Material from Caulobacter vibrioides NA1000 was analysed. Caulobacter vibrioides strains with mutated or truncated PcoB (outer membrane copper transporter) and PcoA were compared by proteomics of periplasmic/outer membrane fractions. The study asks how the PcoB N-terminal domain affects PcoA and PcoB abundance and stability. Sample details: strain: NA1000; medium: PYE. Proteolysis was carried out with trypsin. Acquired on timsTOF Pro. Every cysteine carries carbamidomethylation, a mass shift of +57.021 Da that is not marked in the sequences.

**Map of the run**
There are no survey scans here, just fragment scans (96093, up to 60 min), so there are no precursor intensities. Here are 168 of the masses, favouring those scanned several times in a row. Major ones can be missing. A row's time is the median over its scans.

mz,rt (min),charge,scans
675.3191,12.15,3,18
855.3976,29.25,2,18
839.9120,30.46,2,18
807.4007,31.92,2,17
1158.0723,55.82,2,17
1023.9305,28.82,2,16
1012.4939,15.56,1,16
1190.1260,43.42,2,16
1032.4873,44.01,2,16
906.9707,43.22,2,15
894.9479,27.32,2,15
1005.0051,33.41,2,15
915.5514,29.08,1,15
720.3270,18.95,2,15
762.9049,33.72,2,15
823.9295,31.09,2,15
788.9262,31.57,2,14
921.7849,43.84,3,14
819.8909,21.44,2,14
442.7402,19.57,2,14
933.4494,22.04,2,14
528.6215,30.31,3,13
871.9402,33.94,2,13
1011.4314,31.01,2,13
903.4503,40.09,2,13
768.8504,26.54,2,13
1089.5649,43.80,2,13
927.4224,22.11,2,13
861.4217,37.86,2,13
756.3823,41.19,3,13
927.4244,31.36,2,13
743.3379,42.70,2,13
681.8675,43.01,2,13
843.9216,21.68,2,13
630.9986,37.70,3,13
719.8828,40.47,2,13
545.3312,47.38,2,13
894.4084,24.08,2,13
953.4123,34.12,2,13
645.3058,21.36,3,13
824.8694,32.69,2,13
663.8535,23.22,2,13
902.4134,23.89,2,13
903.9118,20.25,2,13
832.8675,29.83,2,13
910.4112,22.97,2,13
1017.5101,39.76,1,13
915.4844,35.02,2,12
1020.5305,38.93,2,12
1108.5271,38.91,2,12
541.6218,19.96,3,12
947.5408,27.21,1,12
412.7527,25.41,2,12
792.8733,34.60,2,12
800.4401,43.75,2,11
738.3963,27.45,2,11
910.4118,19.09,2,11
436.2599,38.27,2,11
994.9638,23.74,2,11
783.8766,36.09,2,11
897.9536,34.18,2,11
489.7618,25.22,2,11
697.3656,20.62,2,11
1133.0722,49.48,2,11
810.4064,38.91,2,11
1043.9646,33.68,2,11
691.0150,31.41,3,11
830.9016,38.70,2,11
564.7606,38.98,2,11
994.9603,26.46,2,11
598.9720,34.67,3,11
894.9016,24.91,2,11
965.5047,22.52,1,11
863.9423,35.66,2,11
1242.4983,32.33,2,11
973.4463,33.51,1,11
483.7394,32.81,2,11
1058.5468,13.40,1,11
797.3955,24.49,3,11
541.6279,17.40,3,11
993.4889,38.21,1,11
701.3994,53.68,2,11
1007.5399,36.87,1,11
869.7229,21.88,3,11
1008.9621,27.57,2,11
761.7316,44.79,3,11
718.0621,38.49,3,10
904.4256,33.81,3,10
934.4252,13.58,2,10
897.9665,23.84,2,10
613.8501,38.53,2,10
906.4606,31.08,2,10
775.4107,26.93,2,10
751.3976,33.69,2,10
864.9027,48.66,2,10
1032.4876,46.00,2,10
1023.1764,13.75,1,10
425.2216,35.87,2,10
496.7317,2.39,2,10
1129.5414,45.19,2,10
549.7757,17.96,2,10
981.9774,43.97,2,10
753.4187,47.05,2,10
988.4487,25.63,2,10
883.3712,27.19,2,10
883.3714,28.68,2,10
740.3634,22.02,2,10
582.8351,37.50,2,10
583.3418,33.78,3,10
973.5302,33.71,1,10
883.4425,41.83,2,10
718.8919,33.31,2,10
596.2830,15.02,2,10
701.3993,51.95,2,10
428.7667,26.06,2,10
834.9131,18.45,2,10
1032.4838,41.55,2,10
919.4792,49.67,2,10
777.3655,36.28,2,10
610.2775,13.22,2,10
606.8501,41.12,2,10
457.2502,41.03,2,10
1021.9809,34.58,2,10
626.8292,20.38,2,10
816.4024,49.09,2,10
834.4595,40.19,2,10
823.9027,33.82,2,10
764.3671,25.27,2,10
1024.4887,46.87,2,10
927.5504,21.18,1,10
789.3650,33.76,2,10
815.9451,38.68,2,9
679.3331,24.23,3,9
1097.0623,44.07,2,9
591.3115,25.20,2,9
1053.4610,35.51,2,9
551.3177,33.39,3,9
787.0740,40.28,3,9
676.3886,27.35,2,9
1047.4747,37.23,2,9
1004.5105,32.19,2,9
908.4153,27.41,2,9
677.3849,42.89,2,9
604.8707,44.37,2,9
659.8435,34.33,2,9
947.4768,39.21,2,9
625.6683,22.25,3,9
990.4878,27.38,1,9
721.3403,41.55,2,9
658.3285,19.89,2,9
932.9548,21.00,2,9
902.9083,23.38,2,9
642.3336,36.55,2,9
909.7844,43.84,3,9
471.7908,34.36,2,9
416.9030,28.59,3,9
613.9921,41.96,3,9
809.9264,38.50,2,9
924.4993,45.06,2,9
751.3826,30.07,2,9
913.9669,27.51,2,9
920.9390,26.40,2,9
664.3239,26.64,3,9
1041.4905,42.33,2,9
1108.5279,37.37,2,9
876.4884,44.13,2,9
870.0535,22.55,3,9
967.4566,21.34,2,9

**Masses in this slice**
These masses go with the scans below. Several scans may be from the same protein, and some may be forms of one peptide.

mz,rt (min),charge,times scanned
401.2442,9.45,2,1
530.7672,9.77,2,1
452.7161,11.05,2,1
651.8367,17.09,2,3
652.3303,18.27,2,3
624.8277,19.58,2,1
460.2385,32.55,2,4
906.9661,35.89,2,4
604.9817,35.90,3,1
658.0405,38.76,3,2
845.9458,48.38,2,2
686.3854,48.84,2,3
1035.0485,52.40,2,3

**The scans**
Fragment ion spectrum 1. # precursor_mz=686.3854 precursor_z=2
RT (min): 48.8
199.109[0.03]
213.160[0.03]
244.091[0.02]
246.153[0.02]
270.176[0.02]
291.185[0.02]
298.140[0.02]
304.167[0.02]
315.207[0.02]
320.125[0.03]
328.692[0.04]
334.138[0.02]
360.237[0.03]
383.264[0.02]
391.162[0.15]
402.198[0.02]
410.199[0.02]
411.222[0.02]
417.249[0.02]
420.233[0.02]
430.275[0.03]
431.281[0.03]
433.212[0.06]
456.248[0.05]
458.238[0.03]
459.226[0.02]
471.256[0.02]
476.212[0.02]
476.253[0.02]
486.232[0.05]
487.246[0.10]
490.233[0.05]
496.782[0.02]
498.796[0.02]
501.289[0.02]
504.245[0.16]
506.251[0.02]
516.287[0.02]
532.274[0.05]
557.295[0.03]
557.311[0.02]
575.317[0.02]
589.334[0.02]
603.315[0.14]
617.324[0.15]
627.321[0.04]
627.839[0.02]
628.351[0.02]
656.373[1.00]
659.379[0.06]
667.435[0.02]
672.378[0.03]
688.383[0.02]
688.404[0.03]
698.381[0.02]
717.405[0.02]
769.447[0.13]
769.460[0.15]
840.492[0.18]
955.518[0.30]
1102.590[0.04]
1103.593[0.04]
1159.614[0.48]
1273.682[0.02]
Best candidate: VIGFDAIPEALAR
Estimated confidence: 99%
Source protein: Inositol ABC transporter, periplasmic inositol-binding protein IbpA (ibpA, A0A0H3C834)
Annotation:
213.160	b2
246.153	y2
270.176	b3
298.140	internal PEA
320.125	internal GFD
328.692	y6++
334.138	internal FDA
391.162	internal GFDA
411.222	internal AIPE
417.249	b4
430.275	y4
532.274	b5
575.317	a6
603.315	b6
627.839	y12-H2O++
656.373	y6
698.381	b7-H2O
769.460	y7
840.492	y8
955.518	y9
1102.590	y10
1103.593	y10 isotope
1159.614	y11

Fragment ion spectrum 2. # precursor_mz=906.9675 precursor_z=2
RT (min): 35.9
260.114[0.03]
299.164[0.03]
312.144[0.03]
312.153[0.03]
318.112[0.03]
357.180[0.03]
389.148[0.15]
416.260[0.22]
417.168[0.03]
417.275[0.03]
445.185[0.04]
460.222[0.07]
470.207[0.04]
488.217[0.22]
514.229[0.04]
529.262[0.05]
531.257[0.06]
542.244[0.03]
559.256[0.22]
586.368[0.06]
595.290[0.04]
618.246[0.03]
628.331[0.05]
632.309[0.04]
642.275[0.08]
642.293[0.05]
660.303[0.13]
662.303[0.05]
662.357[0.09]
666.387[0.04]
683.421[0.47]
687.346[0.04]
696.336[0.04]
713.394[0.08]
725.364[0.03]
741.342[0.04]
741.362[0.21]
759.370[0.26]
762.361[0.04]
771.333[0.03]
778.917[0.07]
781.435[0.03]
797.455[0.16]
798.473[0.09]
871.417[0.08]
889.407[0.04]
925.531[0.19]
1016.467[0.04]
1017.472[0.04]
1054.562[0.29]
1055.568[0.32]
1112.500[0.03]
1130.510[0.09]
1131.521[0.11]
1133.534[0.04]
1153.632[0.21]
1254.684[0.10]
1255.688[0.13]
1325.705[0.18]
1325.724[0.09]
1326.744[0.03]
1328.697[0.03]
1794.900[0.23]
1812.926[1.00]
Best candidate: AGEMVATVEQNPGLQIR
Estimated confidence: 99%
Source protein: Inositol ABC transporter, periplasmic inositol-binding protein IbpA (ibpA, A0A0H3C834)
Annotation:
318.112	internal GEM
389.148	b4
416.260	y3
460.222	a5
470.207	b5-H2O
488.217	b5
531.257	a6
559.256	b6
586.368	y5
632.309	a7
642.293	b7-H2O
660.303	b7
666.387	y6-NH3
683.421	y6
741.362	b8-H2O
759.370	b8
797.455	y7
925.531	y8
1016.467	b10
1017.472	b10 isotope
1054.562	y9
1055.568	y9 isotope
1112.500	b11-H2O
1130.510	b11
1131.521	b11 isotope
1153.632	y10
1254.684	y11
1255.688	y11 isotope
1325.724	y12
1812.926	prec

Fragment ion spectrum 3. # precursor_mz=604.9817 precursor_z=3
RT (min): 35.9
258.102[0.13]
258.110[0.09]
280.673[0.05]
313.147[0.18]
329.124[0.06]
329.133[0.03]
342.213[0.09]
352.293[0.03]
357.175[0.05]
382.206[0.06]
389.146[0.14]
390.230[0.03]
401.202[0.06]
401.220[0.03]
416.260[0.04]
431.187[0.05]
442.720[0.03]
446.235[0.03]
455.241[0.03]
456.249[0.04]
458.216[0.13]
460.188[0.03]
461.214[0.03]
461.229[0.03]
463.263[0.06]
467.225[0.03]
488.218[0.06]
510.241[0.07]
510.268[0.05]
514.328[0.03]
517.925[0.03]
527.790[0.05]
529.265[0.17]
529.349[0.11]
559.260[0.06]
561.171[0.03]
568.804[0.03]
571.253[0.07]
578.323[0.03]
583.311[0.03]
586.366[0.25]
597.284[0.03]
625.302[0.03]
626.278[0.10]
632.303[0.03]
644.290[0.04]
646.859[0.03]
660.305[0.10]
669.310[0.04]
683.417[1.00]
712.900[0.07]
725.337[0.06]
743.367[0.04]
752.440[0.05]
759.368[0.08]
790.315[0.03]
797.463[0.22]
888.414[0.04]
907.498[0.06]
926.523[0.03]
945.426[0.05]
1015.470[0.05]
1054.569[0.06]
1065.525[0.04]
Same neutral mass as scan 2, in a different charge state and at about the same time. Shared peaks include that scan's b6, b7, b8, y3, y5, y6, y7 and y9.
Best candidate: AGEMVATVEQNPGLQIR
Estimated confidence: 99%
Source protein: Inositol ABC transporter, periplasmic inositol-binding protein IbpA (ibpA, A0A0H3C834)
Annotation:
258.110	b3
342.213	y6++
357.175	internal VEQ
382.206	internal NPGL
389.146	b4
401.202	internal ATVE
416.260	y3
463.263	y8++
488.218	b5
527.790	y9++
529.349	y4
559.260	b6
568.804	y10-NH3++
586.366	y5
660.305	b7
683.417	y6
712.900	y13++
759.368	b8
797.463	y7
888.414	b9
1054.569	y9

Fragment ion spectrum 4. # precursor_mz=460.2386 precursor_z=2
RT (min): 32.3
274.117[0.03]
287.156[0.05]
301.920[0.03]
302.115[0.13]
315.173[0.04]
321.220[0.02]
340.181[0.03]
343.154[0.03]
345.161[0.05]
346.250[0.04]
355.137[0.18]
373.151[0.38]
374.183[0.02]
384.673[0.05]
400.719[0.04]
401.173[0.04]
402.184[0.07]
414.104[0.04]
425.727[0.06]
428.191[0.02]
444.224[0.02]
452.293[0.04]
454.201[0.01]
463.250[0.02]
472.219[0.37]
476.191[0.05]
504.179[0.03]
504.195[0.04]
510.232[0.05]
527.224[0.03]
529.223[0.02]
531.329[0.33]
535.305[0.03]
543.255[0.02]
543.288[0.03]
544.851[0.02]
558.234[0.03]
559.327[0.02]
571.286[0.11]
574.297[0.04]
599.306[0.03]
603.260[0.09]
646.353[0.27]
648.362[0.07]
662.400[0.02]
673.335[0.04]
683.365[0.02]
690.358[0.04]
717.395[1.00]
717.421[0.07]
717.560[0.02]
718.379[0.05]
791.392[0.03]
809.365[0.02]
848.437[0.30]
Best candidate: AMADWVVK
Estimated confidence: 90%
Source protein: Inositol ABC transporter, periplasmic inositol-binding protein IbpA (ibpA, A0A0H3C834)
Annotation:
274.117	b3
302.115	internal DW
315.173	y5-NH3++
373.151	internal ADW
472.219	internal ADWV
504.195	internal MADW
531.329	y4
646.353	y5
717.395	y6
848.437	y7

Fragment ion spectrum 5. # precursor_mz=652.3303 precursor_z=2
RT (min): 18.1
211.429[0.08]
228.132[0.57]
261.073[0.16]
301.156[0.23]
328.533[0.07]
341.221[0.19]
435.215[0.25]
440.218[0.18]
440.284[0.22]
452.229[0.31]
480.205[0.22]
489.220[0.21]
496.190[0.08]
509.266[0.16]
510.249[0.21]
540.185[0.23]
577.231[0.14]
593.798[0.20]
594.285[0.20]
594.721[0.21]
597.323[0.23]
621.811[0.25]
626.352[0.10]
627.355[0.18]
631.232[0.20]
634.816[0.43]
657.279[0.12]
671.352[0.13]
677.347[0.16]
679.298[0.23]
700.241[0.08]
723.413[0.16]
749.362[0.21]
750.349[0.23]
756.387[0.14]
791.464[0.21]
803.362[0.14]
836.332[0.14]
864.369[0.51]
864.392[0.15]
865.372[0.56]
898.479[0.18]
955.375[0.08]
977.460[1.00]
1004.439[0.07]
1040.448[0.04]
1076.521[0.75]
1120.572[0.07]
Best candidate: VQVLDAQN[+0.9840]NSSK
Estimated confidence: 50%
Not ruled out: VQVLDAQ[+0.9840]NNSSK (10%); VQVLDAQNN[+0.9840]SSK (5%); none of these (35%)
Source protein: Inositol ABC transporter, periplasmic inositol-binding protein IbpA (ibpA, A0A0H3C834), if the peptide is right
Annotation, taking the likeliest candidate:
228.132	b2
341.221	internal QVL
435.215	y4
440.284	b4
593.798	y11-H2O++
594.285	y11-NH3++
626.352	b6
864.369	y8
865.372	y8 isotope
977.460	y9
1076.521	y10

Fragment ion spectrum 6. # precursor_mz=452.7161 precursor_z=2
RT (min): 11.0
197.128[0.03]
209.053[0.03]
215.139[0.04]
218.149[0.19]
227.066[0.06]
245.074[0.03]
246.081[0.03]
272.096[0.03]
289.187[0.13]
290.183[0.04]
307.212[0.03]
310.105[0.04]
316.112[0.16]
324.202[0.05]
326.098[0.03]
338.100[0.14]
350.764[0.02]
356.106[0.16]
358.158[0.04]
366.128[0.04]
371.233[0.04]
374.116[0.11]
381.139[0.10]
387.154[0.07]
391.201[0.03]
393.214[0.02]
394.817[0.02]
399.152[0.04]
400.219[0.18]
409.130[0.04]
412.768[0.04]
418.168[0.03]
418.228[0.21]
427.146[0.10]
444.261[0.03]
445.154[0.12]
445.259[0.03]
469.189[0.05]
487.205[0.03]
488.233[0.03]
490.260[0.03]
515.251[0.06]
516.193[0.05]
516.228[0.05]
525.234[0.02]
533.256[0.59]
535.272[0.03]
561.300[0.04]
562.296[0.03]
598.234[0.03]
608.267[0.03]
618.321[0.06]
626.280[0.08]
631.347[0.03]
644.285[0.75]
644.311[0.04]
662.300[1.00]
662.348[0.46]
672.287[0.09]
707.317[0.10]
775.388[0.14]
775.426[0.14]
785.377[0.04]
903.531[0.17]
Best candidate: ELEDEAAK
Estimated confidence: 99%
Source protein: Inositol ABC transporter, periplasmic inositol-binding protein IbpA (ibpA, A0A0H3C834)
Annotation:
215.139	a2
218.149	y2
289.187	y3
316.112	internal DEA
356.106	internal EDE-H2O
358.158	internal LED
374.116	internal EDE
387.154	internal DEAA
400.219	y4-H2O
418.228	y4
445.154	internal EDEA
469.189	b4-H2O
487.205	b4
515.251	y5-H2O
516.228	y5-NH3
533.256	y5
598.234	b5-H2O
644.285	y6-H2O
662.300	y6
775.388	y7
Probable co-eluting peptide: KITAVTDR [z=2] - y4 490.260, y5 561.300, y6 662.348, y7 775.426

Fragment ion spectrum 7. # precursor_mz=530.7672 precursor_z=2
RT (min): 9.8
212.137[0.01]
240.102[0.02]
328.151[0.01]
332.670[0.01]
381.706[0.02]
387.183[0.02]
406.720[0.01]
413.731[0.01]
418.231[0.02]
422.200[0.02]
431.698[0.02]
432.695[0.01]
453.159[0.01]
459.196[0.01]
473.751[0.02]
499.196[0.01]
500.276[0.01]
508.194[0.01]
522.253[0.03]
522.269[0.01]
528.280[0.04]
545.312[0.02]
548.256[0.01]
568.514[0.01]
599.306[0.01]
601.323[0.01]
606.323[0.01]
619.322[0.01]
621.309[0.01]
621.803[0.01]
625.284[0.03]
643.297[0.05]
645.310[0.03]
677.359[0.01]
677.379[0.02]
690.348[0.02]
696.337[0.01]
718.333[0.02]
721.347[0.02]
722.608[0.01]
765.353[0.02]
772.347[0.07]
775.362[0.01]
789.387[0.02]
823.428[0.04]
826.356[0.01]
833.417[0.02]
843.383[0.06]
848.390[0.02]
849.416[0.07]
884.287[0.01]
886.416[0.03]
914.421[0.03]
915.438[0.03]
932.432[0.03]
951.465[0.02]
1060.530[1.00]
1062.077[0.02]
Best candidate: RELEDEAAK
Estimated confidence: 98%
Source protein: Inositol ABC transporter, periplasmic inositol-binding protein IbpA (ibpA, A0A0H3C834)
Annotation:
418.231	y4
422.200	b7++
522.253	prec-NH3++
528.280	b4
625.284	b5-H2O
643.297	b5
772.347	b6
826.356	b7-NH3
843.383	b7
886.416	y8-H2O
914.421	b8
1060.530	prec

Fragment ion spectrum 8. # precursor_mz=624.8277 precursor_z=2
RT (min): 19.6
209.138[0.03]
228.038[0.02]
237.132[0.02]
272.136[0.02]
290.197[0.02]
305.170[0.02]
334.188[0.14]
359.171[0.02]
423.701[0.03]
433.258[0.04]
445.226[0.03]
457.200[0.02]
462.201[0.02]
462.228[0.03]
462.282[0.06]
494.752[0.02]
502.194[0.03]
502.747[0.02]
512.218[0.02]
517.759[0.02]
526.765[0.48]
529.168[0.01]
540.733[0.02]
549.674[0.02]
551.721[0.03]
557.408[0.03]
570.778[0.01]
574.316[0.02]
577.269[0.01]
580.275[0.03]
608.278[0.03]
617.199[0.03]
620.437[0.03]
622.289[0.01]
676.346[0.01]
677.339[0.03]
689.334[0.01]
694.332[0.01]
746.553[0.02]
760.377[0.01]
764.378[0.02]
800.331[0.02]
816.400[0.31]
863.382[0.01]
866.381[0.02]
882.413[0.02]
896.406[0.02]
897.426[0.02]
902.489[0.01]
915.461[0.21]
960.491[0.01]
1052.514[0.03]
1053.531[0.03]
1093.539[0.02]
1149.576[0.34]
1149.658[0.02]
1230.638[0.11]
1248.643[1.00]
Best candidate: VPHVGADNVAGGR
Estimated confidence: 99%
Source protein: Inositol ABC transporter, periplasmic inositol-binding protein IbpA (ibpA, A0A0H3C834)
Annotation:
272.136	y3-NH3
334.188	b3
433.258	b4
445.226	b9++
517.759	y11-H2O++
526.765	y11++
577.269	internal PHVGAD
676.346	b7
816.400	y9
915.461	y10
960.491	b10
1052.514	y11
1149.576	y12
1248.643	prec

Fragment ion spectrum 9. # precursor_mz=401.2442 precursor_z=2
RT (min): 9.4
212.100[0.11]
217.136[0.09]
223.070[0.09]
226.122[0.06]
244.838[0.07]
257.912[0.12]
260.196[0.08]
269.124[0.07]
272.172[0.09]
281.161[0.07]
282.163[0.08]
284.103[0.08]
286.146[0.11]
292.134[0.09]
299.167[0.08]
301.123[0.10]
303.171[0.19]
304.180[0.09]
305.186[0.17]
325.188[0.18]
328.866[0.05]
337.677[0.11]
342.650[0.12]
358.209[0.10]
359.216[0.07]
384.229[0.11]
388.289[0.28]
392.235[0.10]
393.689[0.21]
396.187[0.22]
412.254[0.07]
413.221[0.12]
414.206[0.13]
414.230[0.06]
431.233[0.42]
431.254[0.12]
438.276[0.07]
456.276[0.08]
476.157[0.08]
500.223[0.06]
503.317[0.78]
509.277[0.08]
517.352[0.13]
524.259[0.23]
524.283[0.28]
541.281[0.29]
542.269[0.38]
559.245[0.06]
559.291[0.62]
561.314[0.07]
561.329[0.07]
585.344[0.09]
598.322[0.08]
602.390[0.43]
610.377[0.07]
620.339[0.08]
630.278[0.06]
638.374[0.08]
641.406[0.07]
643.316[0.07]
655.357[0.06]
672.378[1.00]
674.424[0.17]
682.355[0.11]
Best candidate: QAVDKIK
Estimated confidence: 90%
Source protein: Inositol ABC transporter, periplasmic inositol-binding protein IbpA (ibpA, A0A0H3C834)
Annotation:
260.196	y2
281.161	b3-H2O
299.167	b3
388.289	y3
392.235	prec-H2O++
396.187	b4-H2O
414.206	b4
414.230	internal AVDK
503.317	y4
524.283	b5-H2O
602.390	y5

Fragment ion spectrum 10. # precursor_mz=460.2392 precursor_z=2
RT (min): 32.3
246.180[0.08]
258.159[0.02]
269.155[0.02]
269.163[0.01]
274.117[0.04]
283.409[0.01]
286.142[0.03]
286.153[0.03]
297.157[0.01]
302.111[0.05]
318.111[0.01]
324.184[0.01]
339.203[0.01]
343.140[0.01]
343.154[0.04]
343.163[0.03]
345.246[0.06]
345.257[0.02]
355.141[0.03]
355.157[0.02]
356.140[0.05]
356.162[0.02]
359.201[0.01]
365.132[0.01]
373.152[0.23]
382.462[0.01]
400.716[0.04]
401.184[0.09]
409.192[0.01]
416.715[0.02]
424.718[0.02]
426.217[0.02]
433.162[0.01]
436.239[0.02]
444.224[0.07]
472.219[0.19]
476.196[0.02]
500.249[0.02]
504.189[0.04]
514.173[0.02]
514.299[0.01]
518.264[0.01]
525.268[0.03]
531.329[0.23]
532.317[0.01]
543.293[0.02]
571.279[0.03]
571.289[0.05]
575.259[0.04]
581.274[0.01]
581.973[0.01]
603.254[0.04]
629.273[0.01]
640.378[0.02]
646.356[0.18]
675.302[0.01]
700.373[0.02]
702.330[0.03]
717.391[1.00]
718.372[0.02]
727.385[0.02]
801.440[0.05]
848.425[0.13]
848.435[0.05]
The same precursor as scan 4 and at about the same time. The peaks in common include scan 4's b3, y4, y5, y6 and y7.
Best candidate: AMADWVVK
Estimated confidence: 99%
Source protein: Inositol ABC transporter, periplasmic inositol-binding protein IbpA (ibpA, A0A0H3C834)
Annotation:
246.180	y2
258.159	internal WV-CO
274.117	b3
286.153	internal WV
302.111	internal DW
318.111	internal MAD
345.246	y3
359.201	y6++
373.152	internal ADW
401.184	internal DWV
424.718	y7++
472.219	internal ADWV
500.249	internal DWVV
504.189	internal MADW
514.299	y4-NH3
531.329	y4
646.356	y5
700.373	y6-NH3
717.391	y6
848.435	y7

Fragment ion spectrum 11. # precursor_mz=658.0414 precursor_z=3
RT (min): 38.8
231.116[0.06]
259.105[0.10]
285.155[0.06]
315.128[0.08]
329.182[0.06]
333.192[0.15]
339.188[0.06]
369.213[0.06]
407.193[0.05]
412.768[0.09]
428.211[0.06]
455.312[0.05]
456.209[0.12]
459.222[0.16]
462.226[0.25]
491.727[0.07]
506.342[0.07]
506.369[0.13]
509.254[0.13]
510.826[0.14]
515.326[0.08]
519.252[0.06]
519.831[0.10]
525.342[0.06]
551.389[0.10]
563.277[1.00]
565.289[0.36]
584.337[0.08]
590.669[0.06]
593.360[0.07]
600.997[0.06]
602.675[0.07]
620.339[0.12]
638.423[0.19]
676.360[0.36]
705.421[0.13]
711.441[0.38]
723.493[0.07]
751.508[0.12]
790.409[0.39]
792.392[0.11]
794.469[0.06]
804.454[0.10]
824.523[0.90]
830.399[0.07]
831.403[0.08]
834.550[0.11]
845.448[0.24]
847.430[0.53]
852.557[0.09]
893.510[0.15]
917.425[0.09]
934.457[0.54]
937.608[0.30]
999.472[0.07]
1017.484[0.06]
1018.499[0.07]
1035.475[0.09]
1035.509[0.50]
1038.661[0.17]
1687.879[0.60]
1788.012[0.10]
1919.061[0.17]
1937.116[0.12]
Best candidate: SVSLKPVLITSGNLTEASR
Estimated confidence: 99%
Source protein: Inositol ABC transporter, periplasmic inositol-binding protein IbpA (ibpA, A0A0H3C834)
Annotation:
259.105	internal SGN
285.155	internal GNL
329.182	internal NLT
333.192	y3
369.213	b4-H2O
412.768	b8++
459.222	y9-NH3++
462.226	y4
509.254	y10-H2O++
510.826	b10-H2O++
515.326	b5
519.831	b10++
563.277	y5
676.360	y6
705.421	b14++
711.441	b7
790.409	y7
824.523	b8
830.399	y8-NH3
847.430	y8
893.510	y17++
917.425	y9-NH3
934.457	y9
937.608	b9
1017.484	y10-H2O
1018.499	y10-NH3
1035.509	y10
1038.661	b10

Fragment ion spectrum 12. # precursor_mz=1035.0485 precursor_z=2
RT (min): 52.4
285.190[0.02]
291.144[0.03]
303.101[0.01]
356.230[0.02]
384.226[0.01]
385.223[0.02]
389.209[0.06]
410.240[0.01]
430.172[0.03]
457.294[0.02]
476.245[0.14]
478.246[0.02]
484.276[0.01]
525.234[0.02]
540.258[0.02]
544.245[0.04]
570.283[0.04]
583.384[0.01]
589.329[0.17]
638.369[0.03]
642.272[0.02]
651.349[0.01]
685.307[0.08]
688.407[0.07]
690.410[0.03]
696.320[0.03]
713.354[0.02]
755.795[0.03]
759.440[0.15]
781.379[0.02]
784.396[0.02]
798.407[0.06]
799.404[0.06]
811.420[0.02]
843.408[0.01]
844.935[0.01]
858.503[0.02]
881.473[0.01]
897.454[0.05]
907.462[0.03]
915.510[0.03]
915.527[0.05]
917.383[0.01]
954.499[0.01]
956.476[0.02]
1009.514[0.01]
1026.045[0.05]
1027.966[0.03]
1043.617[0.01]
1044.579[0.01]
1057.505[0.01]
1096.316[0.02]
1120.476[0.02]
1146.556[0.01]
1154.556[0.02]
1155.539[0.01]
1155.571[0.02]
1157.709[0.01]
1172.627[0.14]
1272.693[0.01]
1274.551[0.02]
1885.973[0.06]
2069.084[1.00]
Best candidate: ALAGAADDLVEQGVAVISVDR
Estimated confidence: 99%
Source protein: Inositol ABC transporter, periplasmic inositol-binding protein IbpA (ibpA, A0A0H3C834)
Annotation:
356.230	a5
384.226	b5
389.209	y3
476.245	y4
570.283	b7
589.329	y5
685.307	b8
688.407	y6
759.440	y7
798.407	b9
799.404	y15-NH3++
858.503	y8
897.454	b10
907.462	y18++
915.527	y9
1026.045	prec-H2O++
1154.556	b12
1172.627	y11
2069.084	prec

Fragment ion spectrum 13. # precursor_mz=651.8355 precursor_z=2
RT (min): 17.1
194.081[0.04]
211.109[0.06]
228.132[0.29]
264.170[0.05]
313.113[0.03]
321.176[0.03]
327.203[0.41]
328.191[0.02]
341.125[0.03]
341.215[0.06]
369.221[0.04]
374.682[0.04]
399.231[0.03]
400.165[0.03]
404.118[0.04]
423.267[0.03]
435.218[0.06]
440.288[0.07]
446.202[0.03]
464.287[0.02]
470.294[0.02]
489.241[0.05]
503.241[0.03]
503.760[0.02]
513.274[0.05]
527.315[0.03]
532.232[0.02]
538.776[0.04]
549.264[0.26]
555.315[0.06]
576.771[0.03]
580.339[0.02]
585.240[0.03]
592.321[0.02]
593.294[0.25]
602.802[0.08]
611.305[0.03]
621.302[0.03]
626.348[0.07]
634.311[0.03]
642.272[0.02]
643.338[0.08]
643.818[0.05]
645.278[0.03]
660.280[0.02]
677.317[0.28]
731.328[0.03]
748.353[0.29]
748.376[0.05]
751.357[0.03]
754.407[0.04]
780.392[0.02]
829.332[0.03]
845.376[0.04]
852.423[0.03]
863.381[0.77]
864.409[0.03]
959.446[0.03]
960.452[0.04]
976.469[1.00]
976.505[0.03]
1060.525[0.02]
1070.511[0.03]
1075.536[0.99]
Best candidate: VQVLDAQNNSSK
Estimated confidence: 99%
Source protein: Inositol ABC transporter, periplasmic inositol-binding protein IbpA (ibpA, A0A0H3C834)
Annotation:
211.109	b2-NH3
228.132	b2
321.176	y3
327.203	b3
341.215	internal QVL
374.682	y7++
423.267	b4-NH3
435.218	y4
440.288	b4
527.315	a5
532.232	y5-NH3
549.264	y5
555.315	b5
593.294	y11-H2O++
626.348	b6
677.317	y6
731.328	y7-NH3
748.353	y7
754.407	b7
845.376	y8-H2O
863.381	y8
959.446	y9-NH3
976.469	y9
1075.536	y10

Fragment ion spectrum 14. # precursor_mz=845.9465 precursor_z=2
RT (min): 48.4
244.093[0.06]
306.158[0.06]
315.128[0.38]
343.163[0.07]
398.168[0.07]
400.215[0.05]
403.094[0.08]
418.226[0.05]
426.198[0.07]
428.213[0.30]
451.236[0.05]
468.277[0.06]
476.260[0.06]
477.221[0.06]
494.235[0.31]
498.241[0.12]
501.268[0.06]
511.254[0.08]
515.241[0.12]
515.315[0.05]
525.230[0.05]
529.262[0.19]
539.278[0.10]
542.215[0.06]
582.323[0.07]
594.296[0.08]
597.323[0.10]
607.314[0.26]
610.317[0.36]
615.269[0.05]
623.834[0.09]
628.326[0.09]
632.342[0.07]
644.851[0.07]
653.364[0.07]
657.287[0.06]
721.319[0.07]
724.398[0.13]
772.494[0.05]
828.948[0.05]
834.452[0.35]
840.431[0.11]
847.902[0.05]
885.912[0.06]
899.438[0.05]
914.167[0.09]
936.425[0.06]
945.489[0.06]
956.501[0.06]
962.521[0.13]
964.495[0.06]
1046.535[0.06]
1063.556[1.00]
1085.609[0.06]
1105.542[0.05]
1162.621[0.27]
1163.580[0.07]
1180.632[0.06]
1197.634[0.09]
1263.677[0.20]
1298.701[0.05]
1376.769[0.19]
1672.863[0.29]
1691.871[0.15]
Best candidate: DQALTVTQNILTSMR
Estimated confidence: 99%
Source protein: Inositol ABC transporter, periplasmic inositol-binding protein IbpA (ibpA, A0A0H3C834)
Annotation:
244.093	b2
306.158	y2
315.128	b3
400.215	a4
428.213	b4
477.221	y4-NH3
494.235	y4
501.268	a5
511.254	b5-H2O
529.262	b5
607.314	y5
610.317	b6-H2O
623.834	y11-NH3++
628.326	b6
632.342	y11++
724.398	y13++
834.452	y7
945.489	y8-NH3
962.521	y8
1046.535	y9-NH3
1063.556	y9
1162.621	y10
1180.632	b11-NH3
1197.634	b11
1263.677	y11
1298.701	b12
1376.769	y12

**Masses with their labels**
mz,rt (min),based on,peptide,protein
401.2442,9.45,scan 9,QAVDKIK,ibpA
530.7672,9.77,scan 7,RELEDEAAK,ibpA
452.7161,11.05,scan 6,ELEDEAAK,ibpA
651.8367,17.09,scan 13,VQVLDAQNNSSK,ibpA
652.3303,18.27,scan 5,VQVLDAQN[+0.9840]NSSK (only a guess),"ibpA, if the peptide is right"
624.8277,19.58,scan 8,VPHVGADNVAGGR,ibpA
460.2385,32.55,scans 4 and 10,AMADWVVK,ibpA
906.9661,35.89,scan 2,AGEMVATVEQNPGLQIR,ibpA
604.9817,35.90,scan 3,AGEMVATVEQNPGLQIR,ibpA
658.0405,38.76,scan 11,SVSLKPVLITSGNLTEASR,ibpA
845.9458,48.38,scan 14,DQALTVTQNILTSMR,ibpA
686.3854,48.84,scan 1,VIGFDAIPEALAR,ibpA
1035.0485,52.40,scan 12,ALAGAADDLVEQGVAVISVDR,ibpA

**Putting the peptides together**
- Scans 1, 2, 3, 4, 6, 7, 8, 9, 10, 11, 12, 13 and 14: 11 peptides of Inositol ABC transporter, periplasmic inositol-binding protein IbpA (ibpA, A0A0H3C834). These scans cover residues 57-65, 70-81, 106-126, 135-155, 206-220, 254-266, 269-285, 290-296 and 303-321 of its 326 residues. Scan 5 may belong here too.